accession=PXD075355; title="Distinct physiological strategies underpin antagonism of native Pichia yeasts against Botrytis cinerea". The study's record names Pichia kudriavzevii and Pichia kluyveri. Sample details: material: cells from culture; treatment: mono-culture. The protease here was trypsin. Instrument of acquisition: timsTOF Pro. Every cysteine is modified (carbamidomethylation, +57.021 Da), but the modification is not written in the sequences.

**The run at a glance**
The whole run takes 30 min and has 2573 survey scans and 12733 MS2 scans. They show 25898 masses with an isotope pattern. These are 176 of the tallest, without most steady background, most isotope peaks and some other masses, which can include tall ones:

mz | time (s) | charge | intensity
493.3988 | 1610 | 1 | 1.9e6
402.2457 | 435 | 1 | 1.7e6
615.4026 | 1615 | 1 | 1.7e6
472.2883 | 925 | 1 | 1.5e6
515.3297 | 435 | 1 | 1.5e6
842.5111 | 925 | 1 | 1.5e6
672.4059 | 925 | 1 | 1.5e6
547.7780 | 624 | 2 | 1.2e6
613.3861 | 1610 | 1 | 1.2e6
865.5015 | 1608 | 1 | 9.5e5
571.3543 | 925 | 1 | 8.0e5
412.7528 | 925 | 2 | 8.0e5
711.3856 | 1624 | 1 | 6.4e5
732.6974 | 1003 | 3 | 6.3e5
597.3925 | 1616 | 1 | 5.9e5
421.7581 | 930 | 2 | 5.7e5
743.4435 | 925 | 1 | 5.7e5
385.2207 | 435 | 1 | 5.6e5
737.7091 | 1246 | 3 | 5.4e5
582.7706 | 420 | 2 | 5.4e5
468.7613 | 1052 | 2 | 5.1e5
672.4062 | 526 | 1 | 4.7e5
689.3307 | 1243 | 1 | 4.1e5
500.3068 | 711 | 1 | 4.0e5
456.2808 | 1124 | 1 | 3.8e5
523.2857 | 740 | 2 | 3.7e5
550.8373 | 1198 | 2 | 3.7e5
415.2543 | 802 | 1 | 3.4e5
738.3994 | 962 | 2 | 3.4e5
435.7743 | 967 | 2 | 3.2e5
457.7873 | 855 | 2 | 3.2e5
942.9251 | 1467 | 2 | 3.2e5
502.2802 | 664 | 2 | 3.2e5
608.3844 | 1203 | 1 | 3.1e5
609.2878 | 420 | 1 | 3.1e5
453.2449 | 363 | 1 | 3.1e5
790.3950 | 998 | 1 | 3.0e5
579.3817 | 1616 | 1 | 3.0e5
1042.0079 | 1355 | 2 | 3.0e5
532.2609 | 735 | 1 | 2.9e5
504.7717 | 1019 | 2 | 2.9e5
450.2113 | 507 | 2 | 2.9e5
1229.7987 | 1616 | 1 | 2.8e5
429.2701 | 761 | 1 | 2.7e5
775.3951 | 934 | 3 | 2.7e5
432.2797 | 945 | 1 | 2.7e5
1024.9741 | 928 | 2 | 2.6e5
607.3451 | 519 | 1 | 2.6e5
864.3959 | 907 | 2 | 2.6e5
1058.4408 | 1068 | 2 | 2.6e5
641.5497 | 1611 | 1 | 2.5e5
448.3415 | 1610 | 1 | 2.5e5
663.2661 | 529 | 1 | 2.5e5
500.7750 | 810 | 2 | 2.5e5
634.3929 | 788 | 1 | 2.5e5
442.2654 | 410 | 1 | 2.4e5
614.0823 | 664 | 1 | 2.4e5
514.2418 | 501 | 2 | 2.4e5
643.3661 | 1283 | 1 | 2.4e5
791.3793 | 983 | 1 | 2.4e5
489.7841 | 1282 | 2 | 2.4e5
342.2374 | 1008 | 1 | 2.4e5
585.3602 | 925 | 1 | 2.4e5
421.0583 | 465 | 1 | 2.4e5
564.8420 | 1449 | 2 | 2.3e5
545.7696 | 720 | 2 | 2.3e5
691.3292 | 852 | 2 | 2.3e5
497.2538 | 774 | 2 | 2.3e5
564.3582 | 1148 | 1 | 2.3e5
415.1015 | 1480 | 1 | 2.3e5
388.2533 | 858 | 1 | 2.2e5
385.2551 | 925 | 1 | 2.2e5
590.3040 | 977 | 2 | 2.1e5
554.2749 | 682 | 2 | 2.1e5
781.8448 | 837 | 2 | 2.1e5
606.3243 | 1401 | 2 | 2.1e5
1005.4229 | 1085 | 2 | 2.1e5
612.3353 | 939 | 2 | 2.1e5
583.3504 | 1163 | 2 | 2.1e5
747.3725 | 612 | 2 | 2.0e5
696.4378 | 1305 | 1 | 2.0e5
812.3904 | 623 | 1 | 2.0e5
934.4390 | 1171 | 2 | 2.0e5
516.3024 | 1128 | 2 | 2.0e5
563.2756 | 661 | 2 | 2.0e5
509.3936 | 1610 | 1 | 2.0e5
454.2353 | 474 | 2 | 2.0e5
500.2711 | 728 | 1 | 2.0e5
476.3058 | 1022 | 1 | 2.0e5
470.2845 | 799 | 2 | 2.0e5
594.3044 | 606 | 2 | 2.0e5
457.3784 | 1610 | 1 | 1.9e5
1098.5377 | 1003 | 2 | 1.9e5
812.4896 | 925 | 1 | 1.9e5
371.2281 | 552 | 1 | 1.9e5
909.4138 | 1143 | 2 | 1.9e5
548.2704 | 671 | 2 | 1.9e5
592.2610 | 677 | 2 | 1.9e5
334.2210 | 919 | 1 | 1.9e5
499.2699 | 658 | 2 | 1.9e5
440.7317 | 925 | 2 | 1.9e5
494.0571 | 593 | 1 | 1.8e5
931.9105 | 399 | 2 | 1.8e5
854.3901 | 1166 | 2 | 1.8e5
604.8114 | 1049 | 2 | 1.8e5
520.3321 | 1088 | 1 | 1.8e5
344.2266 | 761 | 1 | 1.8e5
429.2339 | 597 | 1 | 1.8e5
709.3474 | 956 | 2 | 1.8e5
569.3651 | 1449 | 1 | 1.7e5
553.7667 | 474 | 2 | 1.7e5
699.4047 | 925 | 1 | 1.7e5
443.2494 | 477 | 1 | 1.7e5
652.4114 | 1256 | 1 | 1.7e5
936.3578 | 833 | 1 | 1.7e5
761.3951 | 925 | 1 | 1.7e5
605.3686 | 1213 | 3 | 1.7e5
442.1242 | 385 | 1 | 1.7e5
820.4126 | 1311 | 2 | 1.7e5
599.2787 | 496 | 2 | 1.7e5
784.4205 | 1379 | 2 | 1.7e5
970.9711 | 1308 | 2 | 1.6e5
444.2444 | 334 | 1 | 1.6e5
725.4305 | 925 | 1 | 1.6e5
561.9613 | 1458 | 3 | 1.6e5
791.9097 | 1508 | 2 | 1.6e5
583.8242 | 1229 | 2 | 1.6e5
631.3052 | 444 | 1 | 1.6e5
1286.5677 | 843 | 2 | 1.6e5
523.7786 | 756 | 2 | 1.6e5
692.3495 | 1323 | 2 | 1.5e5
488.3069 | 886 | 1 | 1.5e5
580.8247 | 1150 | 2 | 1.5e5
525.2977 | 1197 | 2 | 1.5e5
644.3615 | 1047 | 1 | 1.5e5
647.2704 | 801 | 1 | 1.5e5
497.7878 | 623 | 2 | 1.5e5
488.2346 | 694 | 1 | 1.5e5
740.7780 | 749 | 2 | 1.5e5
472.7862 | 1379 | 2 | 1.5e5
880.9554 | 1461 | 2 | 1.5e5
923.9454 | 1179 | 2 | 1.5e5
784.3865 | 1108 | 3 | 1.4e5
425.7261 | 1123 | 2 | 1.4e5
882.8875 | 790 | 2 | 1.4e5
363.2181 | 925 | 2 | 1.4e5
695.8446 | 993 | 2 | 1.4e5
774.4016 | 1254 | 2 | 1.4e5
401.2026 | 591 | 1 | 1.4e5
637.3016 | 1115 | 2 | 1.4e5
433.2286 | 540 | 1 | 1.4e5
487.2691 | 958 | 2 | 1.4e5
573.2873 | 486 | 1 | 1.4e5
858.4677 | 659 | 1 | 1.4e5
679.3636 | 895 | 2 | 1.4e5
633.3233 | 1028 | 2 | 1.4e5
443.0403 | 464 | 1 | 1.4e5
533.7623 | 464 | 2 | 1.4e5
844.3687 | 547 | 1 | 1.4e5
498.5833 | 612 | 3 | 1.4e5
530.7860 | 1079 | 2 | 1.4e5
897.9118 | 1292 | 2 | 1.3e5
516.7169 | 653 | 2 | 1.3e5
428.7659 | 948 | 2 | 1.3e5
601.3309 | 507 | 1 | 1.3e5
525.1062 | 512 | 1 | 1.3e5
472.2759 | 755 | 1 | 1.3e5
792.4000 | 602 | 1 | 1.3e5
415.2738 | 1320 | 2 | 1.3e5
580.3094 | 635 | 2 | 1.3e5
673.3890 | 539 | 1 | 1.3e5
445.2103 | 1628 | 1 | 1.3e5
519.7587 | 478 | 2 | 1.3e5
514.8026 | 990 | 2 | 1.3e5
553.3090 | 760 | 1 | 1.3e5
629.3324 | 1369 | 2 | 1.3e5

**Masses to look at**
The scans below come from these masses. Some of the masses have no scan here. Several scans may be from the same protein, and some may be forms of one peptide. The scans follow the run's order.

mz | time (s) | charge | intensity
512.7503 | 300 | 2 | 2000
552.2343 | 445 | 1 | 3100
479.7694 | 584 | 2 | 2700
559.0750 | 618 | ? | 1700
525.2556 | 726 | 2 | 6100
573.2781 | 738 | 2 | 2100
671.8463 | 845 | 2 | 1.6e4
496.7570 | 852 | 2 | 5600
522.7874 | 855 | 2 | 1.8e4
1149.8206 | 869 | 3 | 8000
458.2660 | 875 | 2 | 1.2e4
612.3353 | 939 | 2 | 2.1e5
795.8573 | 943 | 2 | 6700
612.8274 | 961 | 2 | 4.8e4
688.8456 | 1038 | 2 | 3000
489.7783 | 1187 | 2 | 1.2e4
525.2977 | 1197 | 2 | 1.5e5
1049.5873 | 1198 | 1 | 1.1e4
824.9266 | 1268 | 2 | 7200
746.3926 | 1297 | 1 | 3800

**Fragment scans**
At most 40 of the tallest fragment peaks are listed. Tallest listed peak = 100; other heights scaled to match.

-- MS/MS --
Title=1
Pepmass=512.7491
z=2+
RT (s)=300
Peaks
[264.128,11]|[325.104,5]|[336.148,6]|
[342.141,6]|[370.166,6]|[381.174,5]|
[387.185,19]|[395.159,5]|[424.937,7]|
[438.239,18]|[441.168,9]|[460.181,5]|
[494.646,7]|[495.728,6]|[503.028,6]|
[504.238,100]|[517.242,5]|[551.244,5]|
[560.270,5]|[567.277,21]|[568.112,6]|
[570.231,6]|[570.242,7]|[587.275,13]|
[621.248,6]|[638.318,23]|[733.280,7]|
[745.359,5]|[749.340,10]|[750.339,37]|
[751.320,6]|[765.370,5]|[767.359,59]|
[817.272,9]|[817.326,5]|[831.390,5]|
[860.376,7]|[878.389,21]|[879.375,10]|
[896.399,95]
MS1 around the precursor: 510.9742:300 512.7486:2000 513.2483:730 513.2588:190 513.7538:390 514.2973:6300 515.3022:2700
Peak assignments: 438.239 -> y3; 567.277 -> y4; 638.318 -> y5; 767.359 -> y6; 896.399 -> y7; 387.185 -> b3; 587.275 -> b5; 750.339 -> b6; 878.389 -> b7; 749.340 -> y6-H2O; 879.375 -> y7-NH3; 370.166 -> b3-NH3; 570.242 -> b5-NH3; 860.376 -> b7-H2O; 504.238 -> p-NH3++
Best candidate: KEEAEYQK
P(correct): 99%
From: ATP synthase F(0) complex subunit e, mitochondrial (DAPK24_010430, A0AAV5QZT7)

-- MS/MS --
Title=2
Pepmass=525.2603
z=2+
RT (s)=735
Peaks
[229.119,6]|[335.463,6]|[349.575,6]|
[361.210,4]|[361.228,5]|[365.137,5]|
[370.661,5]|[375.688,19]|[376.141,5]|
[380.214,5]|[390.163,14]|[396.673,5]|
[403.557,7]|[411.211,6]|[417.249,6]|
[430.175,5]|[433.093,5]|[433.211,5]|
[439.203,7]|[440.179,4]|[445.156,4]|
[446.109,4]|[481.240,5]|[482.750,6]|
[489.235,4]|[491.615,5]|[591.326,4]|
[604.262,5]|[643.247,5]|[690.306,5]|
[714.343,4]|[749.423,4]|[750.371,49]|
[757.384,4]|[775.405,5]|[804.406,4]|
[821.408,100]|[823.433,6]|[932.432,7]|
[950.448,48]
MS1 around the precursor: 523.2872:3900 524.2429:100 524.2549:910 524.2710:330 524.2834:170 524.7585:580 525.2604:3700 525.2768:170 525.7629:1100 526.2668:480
Peak assignments: 361.210 -> y3; 750.371 -> y6; 375.688 -> y6++; 821.408 -> y7; 411.211 -> y7++; 950.448 -> y8; 229.119 -> b2; 932.432 -> y8-H2O; 489.235 -> int. PEYV; 604.262 -> int. PEYVD
Best candidate: VEAPEYVDK
P(correct): 75%
From: Valine--tRNA ligase, mitochondrial (DAPK24_001530, A0AAV5QWH1), if the peptide is right

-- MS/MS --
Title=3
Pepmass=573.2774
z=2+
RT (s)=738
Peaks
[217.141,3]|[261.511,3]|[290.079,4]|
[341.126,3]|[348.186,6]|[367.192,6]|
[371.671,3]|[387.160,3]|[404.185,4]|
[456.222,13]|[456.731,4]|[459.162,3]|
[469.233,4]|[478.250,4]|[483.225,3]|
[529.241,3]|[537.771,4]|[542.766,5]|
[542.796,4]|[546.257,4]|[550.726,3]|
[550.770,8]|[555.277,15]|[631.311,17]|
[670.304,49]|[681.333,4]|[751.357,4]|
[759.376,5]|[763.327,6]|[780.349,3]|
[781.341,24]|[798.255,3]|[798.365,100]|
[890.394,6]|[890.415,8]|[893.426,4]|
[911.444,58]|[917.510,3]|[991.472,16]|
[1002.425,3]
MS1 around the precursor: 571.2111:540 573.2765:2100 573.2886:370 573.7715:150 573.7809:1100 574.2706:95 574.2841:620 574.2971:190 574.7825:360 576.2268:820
Peak assignments: 367.192 -> y3; 555.277 -> y5; 670.304 -> y6; 798.365 -> y7; 911.444 -> y8; 456.222 -> y8++; 348.186 -> b3; 780.349 -> y7-H2O; 781.341 -> y7-NH3; 893.426 -> y8-H2O; 529.241 -> y9-NH3++
Best candidate: AYLQDSTYGK
P(correct): 99%
From: Uricase (DAPK24_008370, A0AAV5QZQ1)

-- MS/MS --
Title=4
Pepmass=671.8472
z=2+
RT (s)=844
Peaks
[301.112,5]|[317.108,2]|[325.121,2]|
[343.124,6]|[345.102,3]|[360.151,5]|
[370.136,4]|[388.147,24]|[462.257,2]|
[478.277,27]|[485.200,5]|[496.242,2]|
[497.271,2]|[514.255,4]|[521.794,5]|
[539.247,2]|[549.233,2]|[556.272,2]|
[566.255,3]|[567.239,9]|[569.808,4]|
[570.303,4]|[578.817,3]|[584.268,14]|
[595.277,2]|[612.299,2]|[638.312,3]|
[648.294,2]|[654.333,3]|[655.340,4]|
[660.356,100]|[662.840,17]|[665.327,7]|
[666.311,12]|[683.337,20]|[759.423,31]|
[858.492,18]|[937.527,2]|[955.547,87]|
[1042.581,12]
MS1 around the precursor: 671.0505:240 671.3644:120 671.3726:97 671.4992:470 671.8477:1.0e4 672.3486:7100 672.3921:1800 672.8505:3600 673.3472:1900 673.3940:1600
Peak assignments: 462.257 -> y4; 660.356 -> y6; 759.423 -> y7; 858.492 -> y8; 955.547 -> y9; 478.277 -> y9++; 1042.581 -> y10; 521.794 -> y10++; 578.817 -> y11++; 301.112 -> b3; 388.147 -> b4; 485.200 -> b5; 584.268 -> b6; 683.337 -> b7; 569.808 -> y11-H2O++; 570.303 -> y11-NH3++; 370.136 -> b4-H2O; 566.255 -> b6-H2O; 567.239 -> b6-NH3; 665.327 -> b7-H2O; 666.311 -> b7-NH3; 360.151 -> a4; 556.272 -> a6; 655.340 -> a7; 662.840 -> p-H2O++; 317.108 -> int. DNS; 514.255 -> int. PTDTV
Best candidate: ADNSPVVPTDTVK
P(correct): 99%
From: Uricase (DAPK24_008370, A0AAV5QZQ1)

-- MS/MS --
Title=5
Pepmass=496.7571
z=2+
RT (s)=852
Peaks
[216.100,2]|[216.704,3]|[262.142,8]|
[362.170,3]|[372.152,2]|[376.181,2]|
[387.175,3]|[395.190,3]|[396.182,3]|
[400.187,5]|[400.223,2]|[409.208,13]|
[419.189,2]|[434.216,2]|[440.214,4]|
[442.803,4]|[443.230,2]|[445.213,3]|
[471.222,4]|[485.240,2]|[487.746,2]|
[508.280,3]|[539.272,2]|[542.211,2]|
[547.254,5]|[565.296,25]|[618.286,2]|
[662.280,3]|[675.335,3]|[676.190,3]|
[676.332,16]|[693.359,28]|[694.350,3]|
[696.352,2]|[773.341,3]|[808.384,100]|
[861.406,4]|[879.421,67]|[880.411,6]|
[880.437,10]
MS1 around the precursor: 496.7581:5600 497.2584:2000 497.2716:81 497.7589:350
Peak assignments: 262.142 -> y2; 409.208 -> y3; 508.280 -> y4; 565.296 -> y5; 693.359 -> y6; 808.384 -> y7; 879.421 -> y8; 440.214 -> y8++; 485.240 -> b5; 675.335 -> y6-H2O; 676.332 -> y6-NH3; 396.182 -> y7-NH3++; 861.406 -> y8-H2O; 487.746 -> p-H2O++; 362.170 -> int. VFD; 372.152 -> int. ADQG
Best candidate: LADQGVFDK
P(correct): 99%
From: Uricase (DAPK24_008370, A0AAV5QZQ1)

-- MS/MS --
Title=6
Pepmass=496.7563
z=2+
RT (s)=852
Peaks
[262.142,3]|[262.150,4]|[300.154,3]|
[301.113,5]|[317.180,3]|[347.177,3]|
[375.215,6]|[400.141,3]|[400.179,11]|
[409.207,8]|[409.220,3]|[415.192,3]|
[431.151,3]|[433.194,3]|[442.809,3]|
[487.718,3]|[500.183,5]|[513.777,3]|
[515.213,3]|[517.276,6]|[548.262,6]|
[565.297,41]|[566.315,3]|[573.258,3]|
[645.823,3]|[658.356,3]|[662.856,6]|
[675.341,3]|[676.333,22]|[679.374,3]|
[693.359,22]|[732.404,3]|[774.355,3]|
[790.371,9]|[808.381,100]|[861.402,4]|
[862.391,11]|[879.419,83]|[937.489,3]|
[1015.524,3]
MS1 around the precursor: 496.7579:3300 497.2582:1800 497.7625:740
The same precursor as scan 5 and at about the same time. Shared peaks include that scan's y2, y3, y5, y6, y7 and y8.
Peak assignments: 262.142 -> y2; 409.207 -> y3; 565.297 -> y5; 693.359 -> y6; 347.177 -> y6++; 808.381 -> y7; 879.419 -> y8; 300.154 -> b3; 675.341 -> y6-H2O; 676.333 -> y6-NH3; 790.371 -> y7-H2O; 861.402 -> y8-H2O; 862.391 -> y8-NH3; 301.113 -> int. DQG; 400.179 -> int. DQGV
Best candidate: LADQGVFDK
P(correct): 99%
From: Uricase (DAPK24_008370, A0AAV5QZQ1)

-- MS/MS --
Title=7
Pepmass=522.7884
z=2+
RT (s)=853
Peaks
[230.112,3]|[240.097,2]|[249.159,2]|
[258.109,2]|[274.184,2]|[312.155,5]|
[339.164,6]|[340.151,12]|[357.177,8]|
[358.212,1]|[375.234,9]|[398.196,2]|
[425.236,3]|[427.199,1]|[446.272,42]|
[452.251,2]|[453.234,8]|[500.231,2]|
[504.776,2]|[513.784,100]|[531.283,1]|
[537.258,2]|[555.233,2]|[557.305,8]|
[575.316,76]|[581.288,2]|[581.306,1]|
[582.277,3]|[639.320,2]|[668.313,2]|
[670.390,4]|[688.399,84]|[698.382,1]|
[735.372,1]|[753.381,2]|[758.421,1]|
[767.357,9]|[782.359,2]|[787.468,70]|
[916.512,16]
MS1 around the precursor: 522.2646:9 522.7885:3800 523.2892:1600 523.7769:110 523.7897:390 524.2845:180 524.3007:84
Peak assignments: 274.184 -> y2; 375.234 -> y3; 446.272 -> y4; 575.316 -> y5; 688.399 -> y6; 787.468 -> y7; 916.512 -> y8; 258.109 -> b2; 357.177 -> b3; 358.212 -> y3-NH3; 557.305 -> y5-H2O; 670.390 -> y6-H2O; 240.097 -> b2-H2O; 339.164 -> b3-H2O; 340.151 -> b3-NH3; 452.251 -> b4-H2O; 453.234 -> b4-NH3; 581.288 -> b5-H2O; 582.277 -> b5-NH3; 753.381 -> b7-H2O; 230.112 -> a2; 513.784 -> p-H2O++
Best candidate: QEVLEATVR
P(correct): 99%
From: Uricase (DAPK24_008370, A0AAV5QZQ1)

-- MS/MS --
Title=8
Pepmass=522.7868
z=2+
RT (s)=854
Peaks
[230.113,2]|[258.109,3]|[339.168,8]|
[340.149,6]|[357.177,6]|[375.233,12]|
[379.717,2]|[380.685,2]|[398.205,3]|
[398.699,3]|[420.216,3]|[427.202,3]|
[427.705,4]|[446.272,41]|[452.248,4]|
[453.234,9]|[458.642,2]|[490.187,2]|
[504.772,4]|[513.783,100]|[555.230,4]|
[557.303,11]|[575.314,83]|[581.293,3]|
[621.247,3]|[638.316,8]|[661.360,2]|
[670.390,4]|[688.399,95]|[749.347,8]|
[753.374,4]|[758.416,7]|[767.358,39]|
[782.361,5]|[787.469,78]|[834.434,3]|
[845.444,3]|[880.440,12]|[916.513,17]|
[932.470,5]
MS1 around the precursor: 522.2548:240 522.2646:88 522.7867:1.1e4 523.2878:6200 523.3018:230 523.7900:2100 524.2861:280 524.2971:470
Same precursor as scan 7 and at about the same time. Shared peaks include scan 7's b2, b3, y3, y4, y5, y6, y7 and y8.
Peak assignments: 375.233 -> y3; 446.272 -> y4; 575.314 -> y5; 688.399 -> y6; 787.469 -> y7; 916.513 -> y8; 258.109 -> b2; 357.177 -> b3; 557.303 -> y5-H2O; 670.390 -> y6-H2O; 339.168 -> b3-H2O; 340.149 -> b3-NH3; 452.248 -> b4-H2O; 453.234 -> b4-NH3; 581.293 -> b5-H2O; 753.374 -> b7-H2O; 230.113 -> a2; 513.783 -> p-H2O++
Best candidate: QEVLEATVR
P(correct): 99%
From: Uricase (DAPK24_008370, A0AAV5QZQ1)

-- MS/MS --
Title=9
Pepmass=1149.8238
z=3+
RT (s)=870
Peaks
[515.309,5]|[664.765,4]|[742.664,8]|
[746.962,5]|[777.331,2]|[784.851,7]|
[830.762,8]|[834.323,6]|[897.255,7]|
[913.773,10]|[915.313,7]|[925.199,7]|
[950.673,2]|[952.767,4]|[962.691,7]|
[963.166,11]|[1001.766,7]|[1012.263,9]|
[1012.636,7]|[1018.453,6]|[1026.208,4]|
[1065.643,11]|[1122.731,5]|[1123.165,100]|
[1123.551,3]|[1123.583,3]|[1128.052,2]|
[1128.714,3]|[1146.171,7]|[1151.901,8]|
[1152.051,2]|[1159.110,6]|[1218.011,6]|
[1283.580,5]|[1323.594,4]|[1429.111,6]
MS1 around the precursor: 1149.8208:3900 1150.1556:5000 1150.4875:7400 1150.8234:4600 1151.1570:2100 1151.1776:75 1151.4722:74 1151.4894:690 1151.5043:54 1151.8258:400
Peak assignments: no ion series assigned
Best candidate: none found

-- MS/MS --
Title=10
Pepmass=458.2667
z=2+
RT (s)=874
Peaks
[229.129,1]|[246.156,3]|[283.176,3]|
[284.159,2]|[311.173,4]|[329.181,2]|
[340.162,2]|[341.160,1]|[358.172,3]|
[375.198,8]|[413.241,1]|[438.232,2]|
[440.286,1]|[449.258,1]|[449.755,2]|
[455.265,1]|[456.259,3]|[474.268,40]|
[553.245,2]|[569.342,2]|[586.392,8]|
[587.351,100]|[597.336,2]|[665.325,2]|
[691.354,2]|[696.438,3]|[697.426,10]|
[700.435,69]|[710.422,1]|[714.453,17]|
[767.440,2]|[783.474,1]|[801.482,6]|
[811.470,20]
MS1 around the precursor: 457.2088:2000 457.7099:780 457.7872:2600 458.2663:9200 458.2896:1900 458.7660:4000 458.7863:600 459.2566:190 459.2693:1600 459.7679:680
Peak assignments: 246.156 -> y2; 375.198 -> y3; 474.268 -> y4; 587.351 -> y5; 700.435 -> y6; 801.482 -> y7; 329.181 -> b3; 229.129 -> y2-NH3; 358.172 -> y3-NH3; 456.259 -> y4-H2O; 569.342 -> y5-H2O; 783.474 -> y7-H2O; 311.173 -> b3-H2O; 449.258 -> p-H2O++; 449.755 -> p-NH3++; 413.241 -> int. LVEA
Best candidate: NTILVEAR
P(correct): 99%
From: Uricase (DAPK24_008370, A0AAV5QZQ1)

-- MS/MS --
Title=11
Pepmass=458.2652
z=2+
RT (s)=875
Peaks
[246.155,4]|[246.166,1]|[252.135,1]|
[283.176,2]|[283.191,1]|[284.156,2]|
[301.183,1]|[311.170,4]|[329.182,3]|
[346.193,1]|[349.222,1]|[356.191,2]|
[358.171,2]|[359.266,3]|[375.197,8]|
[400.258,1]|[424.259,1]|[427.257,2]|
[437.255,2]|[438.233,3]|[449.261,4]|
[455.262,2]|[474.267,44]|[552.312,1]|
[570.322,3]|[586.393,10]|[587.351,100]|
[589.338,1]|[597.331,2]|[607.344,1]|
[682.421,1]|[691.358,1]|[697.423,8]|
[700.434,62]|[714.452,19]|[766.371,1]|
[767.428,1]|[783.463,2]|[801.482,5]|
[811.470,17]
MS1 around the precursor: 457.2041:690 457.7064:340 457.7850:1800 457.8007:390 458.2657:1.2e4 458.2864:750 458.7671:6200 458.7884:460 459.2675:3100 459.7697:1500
Same precursor as scan 10 and at about the same time. Shared peaks include that scan's b3, y2, y3, y4, y5, y6 and y7.
Peak assignments: 246.155 -> y2; 375.197 -> y3; 474.267 -> y4; 587.351 -> y5; 700.434 -> y6; 801.482 -> y7; 329.182 -> b3; 358.171 -> y3-NH3; 570.322 -> y5-NH3; 682.421 -> y6-H2O; 311.170 -> b3-H2O; 424.259 -> b4-H2O; 301.183 -> a3; 449.261 -> p-H2O++
Best candidate: NTILVEAR
P(correct): 99%
From: Uricase (DAPK24_008370, A0AAV5QZQ1)

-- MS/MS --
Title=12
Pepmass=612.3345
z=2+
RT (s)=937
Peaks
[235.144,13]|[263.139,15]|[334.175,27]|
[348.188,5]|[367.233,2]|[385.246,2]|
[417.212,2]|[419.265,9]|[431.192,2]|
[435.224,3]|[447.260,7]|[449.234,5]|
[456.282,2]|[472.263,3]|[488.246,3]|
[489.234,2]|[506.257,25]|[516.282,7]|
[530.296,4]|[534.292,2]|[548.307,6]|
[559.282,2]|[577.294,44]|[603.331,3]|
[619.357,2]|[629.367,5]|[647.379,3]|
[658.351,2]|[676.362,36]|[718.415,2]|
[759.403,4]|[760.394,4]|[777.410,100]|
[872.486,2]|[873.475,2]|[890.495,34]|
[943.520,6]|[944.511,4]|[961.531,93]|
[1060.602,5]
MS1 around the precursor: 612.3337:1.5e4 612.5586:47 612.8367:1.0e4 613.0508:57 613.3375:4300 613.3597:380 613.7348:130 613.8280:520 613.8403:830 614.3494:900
Peak assignments: 348.188 -> y3; 449.234 -> y4; 506.257 -> y5; 577.294 -> y6; 676.362 -> y7; 777.410 -> y8; 890.495 -> y9; 961.531 -> y10; 1060.602 -> y11; 263.139 -> b2; 334.175 -> b3; 447.260 -> b4; 548.307 -> b5; 647.379 -> b6; 718.415 -> b7; 488.246 -> y5-H2O; 489.234 -> y5-NH3; 559.282 -> y6-H2O; 658.351 -> y7-H2O; 759.403 -> y8-H2O; 872.486 -> y9-H2O; 873.475 -> y9-NH3; 943.520 -> y10-H2O; 944.511 -> y10-NH3; 472.263 -> y10-H2O++; 530.296 -> b5-H2O; 629.367 -> b6-H2O; 235.144 -> a2; 419.265 -> a4; 603.331 -> p-H2O++; 385.246 -> int. VAIT
Best candidate: YVAITVAGTNSK
P(correct): 99%
From: DUF7907 domain-containing protein (DAPK24_023730, A0AAV5R2M8)

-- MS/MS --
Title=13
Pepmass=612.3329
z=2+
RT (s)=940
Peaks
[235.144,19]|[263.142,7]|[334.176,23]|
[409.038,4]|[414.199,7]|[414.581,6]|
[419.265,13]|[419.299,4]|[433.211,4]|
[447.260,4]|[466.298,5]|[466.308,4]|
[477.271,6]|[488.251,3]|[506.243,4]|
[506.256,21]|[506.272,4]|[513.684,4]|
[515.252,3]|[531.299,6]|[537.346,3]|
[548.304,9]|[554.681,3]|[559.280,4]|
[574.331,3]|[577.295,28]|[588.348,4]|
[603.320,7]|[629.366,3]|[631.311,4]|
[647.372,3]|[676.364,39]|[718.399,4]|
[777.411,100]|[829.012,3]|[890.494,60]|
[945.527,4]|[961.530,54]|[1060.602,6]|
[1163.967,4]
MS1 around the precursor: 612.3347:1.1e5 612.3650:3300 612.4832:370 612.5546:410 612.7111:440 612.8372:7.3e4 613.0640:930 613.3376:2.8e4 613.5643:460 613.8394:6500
Same precursor as scan 12 and at about the same time. Recurring here: scan 12's b6, y5, y6, y7, y8, y9, y10 and y11.
Peak assignments: 506.256 -> y5; 577.295 -> y6; 676.364 -> y7; 777.411 -> y8; 890.494 -> y9; 961.530 -> y10; 1060.602 -> y11; 263.142 -> b2; 334.176 -> b3; 447.260 -> b4; 548.304 -> b5; 647.372 -> b6; 488.251 -> y5-H2O; 559.280 -> y6-H2O; 629.366 -> b6-H2O; 235.144 -> a2; 419.265 -> a4
Best candidate: YVAITVAGTNSK
P(correct): 99%
From: DUF7907 domain-containing protein (DAPK24_023730, A0AAV5R2M8)

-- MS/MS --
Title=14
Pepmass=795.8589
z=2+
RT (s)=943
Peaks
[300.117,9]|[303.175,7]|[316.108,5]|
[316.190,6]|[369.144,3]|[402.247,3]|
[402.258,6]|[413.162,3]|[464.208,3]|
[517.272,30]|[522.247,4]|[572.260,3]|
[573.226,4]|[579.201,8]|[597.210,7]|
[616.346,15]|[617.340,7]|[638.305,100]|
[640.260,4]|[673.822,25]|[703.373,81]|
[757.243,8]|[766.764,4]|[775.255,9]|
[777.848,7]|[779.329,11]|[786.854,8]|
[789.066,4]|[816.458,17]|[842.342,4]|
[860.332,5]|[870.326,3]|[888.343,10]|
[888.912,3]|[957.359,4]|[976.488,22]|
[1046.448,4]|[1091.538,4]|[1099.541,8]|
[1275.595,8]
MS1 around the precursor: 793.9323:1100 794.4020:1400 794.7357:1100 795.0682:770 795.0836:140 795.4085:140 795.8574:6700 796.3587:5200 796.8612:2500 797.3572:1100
Peak assignments: 303.175 -> y2; 402.247 -> y3; 517.272 -> y4; 616.346 -> y5; 703.373 -> y6; 816.458 -> y7; 976.488 -> y8; 1275.595 -> y11; 638.305 -> y11++; 673.822 -> y12++; 316.108 -> b3; 413.162 -> b4; 775.255 -> b7; 888.343 -> b8; 597.210 -> b6-H2O; 757.243 -> b7-H2O; 870.326 -> b8-H2O; 957.359 -> b9-H2O; 786.854 -> p-H2O++; 300.117 -> int. PSD
Best candidate: EDAPSDCISVDVQR
P(correct): 99%
From: DUF7907 domain-containing protein (DAPK24_023730, A0AAV5R2M8)

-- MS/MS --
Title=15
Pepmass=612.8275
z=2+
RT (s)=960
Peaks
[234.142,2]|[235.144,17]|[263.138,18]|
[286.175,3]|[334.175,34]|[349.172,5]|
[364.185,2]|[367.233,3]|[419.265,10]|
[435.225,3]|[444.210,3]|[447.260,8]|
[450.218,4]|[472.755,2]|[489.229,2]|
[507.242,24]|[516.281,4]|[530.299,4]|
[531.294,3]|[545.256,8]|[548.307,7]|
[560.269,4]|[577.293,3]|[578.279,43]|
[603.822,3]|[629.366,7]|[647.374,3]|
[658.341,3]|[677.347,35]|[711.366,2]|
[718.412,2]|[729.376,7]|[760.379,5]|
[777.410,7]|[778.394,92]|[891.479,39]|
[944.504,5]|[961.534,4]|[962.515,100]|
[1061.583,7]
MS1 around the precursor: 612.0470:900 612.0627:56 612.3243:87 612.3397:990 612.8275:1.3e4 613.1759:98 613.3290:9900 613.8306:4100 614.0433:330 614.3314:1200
Relative to scan 12, this peptide measures about 0.99 Da heavier. Shared peaks include scan 12's b2, b3, b4, b5, b6 and b7. Moved by the same mass: scan 12's y3 to 349.172, y4 to 450.218, y5 to 507.242, y6 to 578.279, y7 to 677.347.
Peak assignments: 234.142 -> y2; 349.172 -> y3; 450.218 -> y4; 507.242 -> y5; 578.279 -> y6; 677.347 -> y7; 778.394 -> y8; 891.479 -> y9; 962.515 -> y10; 1061.583 -> y11; 531.294 -> y11++; 263.138 -> b2; 334.175 -> b3; 447.260 -> b4; 548.307 -> b5; 647.374 -> b6; 718.412 -> b7; 489.229 -> y5-H2O; 560.269 -> y6-H2O; 760.379 -> y8-H2O; 944.504 -> y10-H2O; 472.755 -> y10-H2O++; 530.299 -> b5-H2O; 629.366 -> b6-H2O; 235.144 -> a2; 419.265 -> a4; 603.822 -> p-H2O++; 286.175 -> int. AIT
Best candidate: YVAITVAGTN[+0.9840]SK
P(correct): 98%
From: DUF7907 domain-containing protein (DAPK24_023730, A0AAV5R2M8)

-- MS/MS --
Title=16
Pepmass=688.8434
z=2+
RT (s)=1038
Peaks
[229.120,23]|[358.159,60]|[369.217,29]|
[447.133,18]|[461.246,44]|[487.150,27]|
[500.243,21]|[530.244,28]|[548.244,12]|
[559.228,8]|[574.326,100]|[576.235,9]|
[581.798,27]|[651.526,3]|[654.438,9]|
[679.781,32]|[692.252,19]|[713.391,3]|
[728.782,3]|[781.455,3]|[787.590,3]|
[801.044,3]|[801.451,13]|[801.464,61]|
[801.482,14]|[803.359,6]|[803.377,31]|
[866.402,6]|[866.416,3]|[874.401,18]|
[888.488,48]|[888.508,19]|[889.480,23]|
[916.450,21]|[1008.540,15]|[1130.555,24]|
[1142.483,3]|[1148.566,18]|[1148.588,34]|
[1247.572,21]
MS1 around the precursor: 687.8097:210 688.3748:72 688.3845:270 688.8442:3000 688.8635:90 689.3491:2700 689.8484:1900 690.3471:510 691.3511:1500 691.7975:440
Peak assignments: 461.246 -> y4; 574.326 -> y5; 801.464 -> y7; 888.488 -> y8; 1148.566 -> y10; 229.120 -> b2; 358.159 -> b3; 576.235 -> b5; 803.359 -> b7; 916.450 -> b8; 1130.555 -> y10-H2O
Best candidate: VEEMSNIIAQSR
P(correct): 99%
From: 60S ribosomal protein L36 (DAPK24_029530, A0AAV5R6B0)

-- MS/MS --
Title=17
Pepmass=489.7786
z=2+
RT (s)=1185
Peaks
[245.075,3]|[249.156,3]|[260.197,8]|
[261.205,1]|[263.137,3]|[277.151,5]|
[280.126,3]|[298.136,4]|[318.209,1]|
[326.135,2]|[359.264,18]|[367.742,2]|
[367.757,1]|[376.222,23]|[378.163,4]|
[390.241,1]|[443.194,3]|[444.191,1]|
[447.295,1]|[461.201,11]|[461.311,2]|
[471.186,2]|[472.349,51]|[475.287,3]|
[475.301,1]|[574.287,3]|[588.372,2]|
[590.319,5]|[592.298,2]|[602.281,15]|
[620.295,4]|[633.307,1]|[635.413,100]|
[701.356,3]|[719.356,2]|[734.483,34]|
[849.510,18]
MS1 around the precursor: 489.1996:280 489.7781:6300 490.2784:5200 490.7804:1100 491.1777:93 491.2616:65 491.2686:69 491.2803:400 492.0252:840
Peak assignments: 260.197 -> y2; 359.264 -> y3; 472.349 -> y4; 635.413 -> y5; 318.209 -> y5++; 734.483 -> y6; 367.742 -> y6++; 849.510 -> y7; 245.075 -> b2; 620.295 -> b5; 719.356 -> b6; 326.135 -> b3-H2O; 602.281 -> b5-H2O; 701.356 -> b6-H2O; 592.298 -> a5; 263.137 -> int. VY; 376.222 -> int. VYL; 378.163 -> int. DVY; 475.287 -> int. VYLV
Best candidate: EDVYLVIK
P(correct): 99%
From: DUF7907 domain-containing protein (DAPK24_023730, A0AAV5R2M8)

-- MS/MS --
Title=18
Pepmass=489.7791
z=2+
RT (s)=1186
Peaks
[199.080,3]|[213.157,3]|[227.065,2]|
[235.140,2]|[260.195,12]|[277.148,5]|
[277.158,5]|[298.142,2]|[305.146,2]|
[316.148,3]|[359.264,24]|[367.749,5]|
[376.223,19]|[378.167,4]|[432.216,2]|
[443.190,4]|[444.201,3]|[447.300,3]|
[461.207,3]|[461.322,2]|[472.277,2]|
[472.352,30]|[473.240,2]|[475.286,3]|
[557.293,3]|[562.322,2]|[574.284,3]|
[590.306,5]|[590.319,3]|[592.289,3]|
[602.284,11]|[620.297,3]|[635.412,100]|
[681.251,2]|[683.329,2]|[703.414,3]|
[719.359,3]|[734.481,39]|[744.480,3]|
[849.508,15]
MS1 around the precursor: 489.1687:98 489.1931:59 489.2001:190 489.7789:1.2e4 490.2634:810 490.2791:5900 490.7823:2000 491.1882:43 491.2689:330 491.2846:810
The same precursor as scan 17 and at about the same time. The peaks in common include scan 17's b6, y2, y3, y4, y5, y6, y6++ and y7.
Peak assignments: 260.195 -> y2; 359.264 -> y3; 472.352 -> y4; 635.412 -> y5; 734.481 -> y6; 367.749 -> y6++; 849.508 -> y7; 620.297 -> b5; 719.359 -> b6; 227.065 -> b2-H2O; 602.284 -> b5-H2O; 316.148 -> a3; 376.223 -> int. VYL; 378.167 -> int. DVY
Best candidate: EDVYLVIK
P(correct): 99%
From: DUF7907 domain-containing protein (DAPK24_023730, A0AAV5R2M8)

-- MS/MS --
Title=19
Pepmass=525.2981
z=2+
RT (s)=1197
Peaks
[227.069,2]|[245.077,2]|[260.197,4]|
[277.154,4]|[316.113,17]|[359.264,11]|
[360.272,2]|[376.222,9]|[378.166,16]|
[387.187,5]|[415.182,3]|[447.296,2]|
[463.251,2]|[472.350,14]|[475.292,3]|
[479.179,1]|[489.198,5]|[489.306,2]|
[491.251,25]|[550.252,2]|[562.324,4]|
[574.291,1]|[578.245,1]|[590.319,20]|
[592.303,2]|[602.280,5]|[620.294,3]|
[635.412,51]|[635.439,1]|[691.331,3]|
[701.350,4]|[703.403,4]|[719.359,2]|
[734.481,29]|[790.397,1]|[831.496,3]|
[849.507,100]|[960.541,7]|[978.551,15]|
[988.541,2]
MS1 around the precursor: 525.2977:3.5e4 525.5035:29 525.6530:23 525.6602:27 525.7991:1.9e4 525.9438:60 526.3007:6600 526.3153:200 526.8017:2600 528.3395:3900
Against scan 18, the neutral mass is about 71.04 Da heavier. Recurring here: scan 18's y2, y3, y4, y5, y6 and y7. Shifted by that mass: that scan's b5 to 691.331 (b6 here), b6 to 790.397 (b7 here).
Peak assignments: 260.197 -> y2; 359.264 -> y3; 472.350 -> y4; 635.412 -> y5; 734.481 -> y6; 849.507 -> y7; 978.551 -> y8; 316.113 -> b3; 415.182 -> b4; 578.245 -> b5; 691.331 -> b6; 790.397 -> b7; 831.496 -> y7-H2O; 960.541 -> y8-H2O; 387.187 -> a4; 550.252 -> a5; 245.077 -> int. ED; 277.154 -> int. YL; 376.222 -> int. VYL; 378.166 -> int. DVY; 475.292 -> int. VYLV; 489.306 -> int. YLVI; 491.251 -> int. DVYL
Best candidate: AEDVYLVIK
P(correct): 99%
From: DUF7907 domain-containing protein (DAPK24_023730, A0AAV5R2M8)

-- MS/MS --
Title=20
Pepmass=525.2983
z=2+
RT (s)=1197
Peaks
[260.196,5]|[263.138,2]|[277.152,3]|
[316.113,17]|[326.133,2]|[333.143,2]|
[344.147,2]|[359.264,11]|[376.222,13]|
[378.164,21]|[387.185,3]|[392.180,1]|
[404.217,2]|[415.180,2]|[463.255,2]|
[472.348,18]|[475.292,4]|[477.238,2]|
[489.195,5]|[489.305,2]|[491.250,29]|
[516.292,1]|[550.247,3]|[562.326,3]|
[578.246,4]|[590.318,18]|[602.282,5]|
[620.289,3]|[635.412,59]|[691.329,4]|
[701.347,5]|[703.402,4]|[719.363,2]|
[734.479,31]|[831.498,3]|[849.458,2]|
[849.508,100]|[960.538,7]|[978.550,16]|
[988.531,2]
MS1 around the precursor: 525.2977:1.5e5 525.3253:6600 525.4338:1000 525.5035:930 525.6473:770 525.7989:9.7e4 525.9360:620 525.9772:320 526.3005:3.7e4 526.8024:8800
The same precursor as scan 19 and at about the same time. Recurring here: that scan's b6, y2, y3, y4, y5, y6, y7 and y8.
Peak assignments: 260.196 -> y2; 359.264 -> y3; 472.348 -> y4; 635.412 -> y5; 734.479 -> y6; 849.508 -> y7; 978.550 -> y8; 316.113 -> b3; 415.180 -> b4; 578.246 -> b5; 691.329 -> b6; 831.498 -> y7-H2O; 960.538 -> y8-H2O; 387.185 -> a4; 550.247 -> a5; 516.292 -> p-H2O++; 263.138 -> int. VY; 277.152 -> int. YL; 326.133 -> int. EDV-H2O; 344.147 -> int. EDV; 376.222 -> int. VYL; 378.164 -> int. DVY; 475.292 -> int. VYLV; 489.305 -> int. YLVI; 491.250 -> int. DVYL
Best candidate: AEDVYLVIK
P(correct): 99%
From: DUF7907 domain-containing protein (DAPK24_023730, A0AAV5R2M8)

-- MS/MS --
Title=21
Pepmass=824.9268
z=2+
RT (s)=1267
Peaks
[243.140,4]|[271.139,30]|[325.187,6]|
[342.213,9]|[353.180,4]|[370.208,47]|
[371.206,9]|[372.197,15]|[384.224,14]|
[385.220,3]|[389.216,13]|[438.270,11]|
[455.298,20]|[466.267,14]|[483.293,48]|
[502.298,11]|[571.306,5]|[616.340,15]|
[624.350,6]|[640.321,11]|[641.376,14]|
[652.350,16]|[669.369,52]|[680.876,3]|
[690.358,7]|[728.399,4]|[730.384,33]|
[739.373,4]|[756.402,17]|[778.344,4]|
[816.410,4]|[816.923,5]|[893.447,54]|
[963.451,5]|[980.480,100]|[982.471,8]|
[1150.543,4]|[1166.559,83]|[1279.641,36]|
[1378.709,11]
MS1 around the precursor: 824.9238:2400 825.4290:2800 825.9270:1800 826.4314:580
Peak assignments: 389.216 -> y3; 502.298 -> y4; 616.340 -> y5; 730.384 -> y6; 893.447 -> y7; 980.480 -> y8; 1166.559 -> y9; 1279.641 -> y10; 640.321 -> y10++; 1378.709 -> y11; 271.139 -> b3; 370.208 -> b4; 483.293 -> b5; 669.369 -> b6; 756.402 -> b7; 371.206 -> y3-H2O; 963.451 -> y8-NH3; 353.180 -> b4-NH3; 466.267 -> b5-NH3; 652.350 -> b6-NH3; 739.373 -> b7-NH3; 342.213 -> a4; 455.298 -> a5; 641.376 -> a6; 816.410 -> p-NH3++
Best candidate: GNVVLWSYNNIQNK
P(correct): 98%
From: Flo11 domain-containing protein (DAPK24_047570, A0AAV5R9B1)

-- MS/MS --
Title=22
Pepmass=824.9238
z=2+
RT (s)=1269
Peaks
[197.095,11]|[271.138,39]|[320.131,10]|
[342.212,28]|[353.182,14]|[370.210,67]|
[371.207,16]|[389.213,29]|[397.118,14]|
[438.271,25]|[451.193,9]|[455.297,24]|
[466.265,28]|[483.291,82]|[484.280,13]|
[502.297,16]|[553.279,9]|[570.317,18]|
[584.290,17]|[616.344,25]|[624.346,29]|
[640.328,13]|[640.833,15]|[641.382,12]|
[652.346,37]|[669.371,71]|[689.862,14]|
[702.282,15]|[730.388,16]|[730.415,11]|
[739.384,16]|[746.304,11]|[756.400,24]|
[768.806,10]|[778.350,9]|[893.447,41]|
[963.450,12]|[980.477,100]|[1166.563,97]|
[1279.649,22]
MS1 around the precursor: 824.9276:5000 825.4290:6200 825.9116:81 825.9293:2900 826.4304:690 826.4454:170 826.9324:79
Same precursor as scan 21 and at about the same time. Shared peaks include scan 21's y4, y5, y6, y7, y8, y9, y10 and y10++.
Peak assignments: 389.213 -> y3; 502.297 -> y4; 616.344 -> y5; 730.388 -> y6; 893.447 -> y7; 980.477 -> y8; 1166.563 -> y9; 1279.649 -> y10; 640.328 -> y10++; 689.862 -> y11++; 739.384 -> y12++; 271.138 -> b3; 370.210 -> b4; 483.291 -> b5; 669.371 -> b6; 756.400 -> b7; 963.450 -> y8-NH3; 353.182 -> b4-NH3; 466.265 -> b5-NH3; 652.346 -> b6-NH3; 342.212 -> a4; 455.297 -> a5; 640.833 -> y10++ isotope
Best candidate: GNVVLWSYNNIQNK
P(correct): 98%
From: Flo11 domain-containing protein (DAPK24_047570, A0AAV5R9B1)

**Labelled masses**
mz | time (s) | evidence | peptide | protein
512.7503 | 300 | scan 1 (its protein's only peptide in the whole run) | KEEAEYQK | ATP synthase F(0) complex subunit e, mitochondrial (A0AAV5QZT7) (rests on one peptide)
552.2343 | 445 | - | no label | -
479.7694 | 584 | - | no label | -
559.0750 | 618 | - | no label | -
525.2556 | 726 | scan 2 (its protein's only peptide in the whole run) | VEAPEYVDK (uncertain) | Valine--tRNA ligase, mitochondrial (A0AAV5QWH1), if the peptide is right (rests on one peptide)
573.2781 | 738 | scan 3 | AYLQDSTYGK | Uricase (A0AAV5QZQ1)
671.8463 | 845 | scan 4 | ADNSPVVPTDTVK | Uricase (A0AAV5QZQ1)
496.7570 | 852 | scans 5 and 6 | LADQGVFDK | Uricase (A0AAV5QZQ1)
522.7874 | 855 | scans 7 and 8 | QEVLEATVR | Uricase (A0AAV5QZQ1)
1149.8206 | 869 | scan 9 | no label | -
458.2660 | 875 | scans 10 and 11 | NTILVEAR | Uricase (A0AAV5QZQ1)
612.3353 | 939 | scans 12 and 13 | YVAITVAGTNSK | DUF7907 domain-containing protein (A0AAV5R2M8)
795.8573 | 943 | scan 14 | EDAPSDCISVDVQR | DUF7907 domain-containing protein (A0AAV5R2M8)
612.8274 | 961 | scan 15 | YVAITVAGTN[+0.9840]SK | DUF7907 domain-containing protein (A0AAV5R2M8)
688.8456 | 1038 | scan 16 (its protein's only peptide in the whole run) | VEEMSNIIAQSR | 60S ribosomal protein L36 (A0AAV5R6B0) (rests on one peptide)
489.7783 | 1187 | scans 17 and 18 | EDVYLVIK | DUF7907 domain-containing protein (A0AAV5R2M8)
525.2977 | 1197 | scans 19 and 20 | AEDVYLVIK | DUF7907 domain-containing protein (A0AAV5R2M8)
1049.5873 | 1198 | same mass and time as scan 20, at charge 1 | AEDVYLVIK | DUF7907 domain-containing protein (A0AAV5R2M8)
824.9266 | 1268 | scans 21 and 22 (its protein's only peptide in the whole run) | GNVVLWSYNNIQNK | Flo11 domain-containing protein (A0AAV5R9B1) (rests on one peptide)
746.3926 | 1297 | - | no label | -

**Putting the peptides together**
- Scans 3, 4, 5, 6, 7, 8, 10 and 11: 5 peptides of Uricase (DAPK24_008370, A0AAV5QZQ1). These scans cover residues 2-11, 29-37, 51-71 and 204-212 of its 302 residues.
- Scans 12, 13, 14, 15, 17, 18, 19 and 20: 4 peptides of DUF7907 domain-containing protein (DAPK24_023730, A0AAV5R2M8). These scans cover residues 19-27, 85-96 and 138-151 of its 215 residues.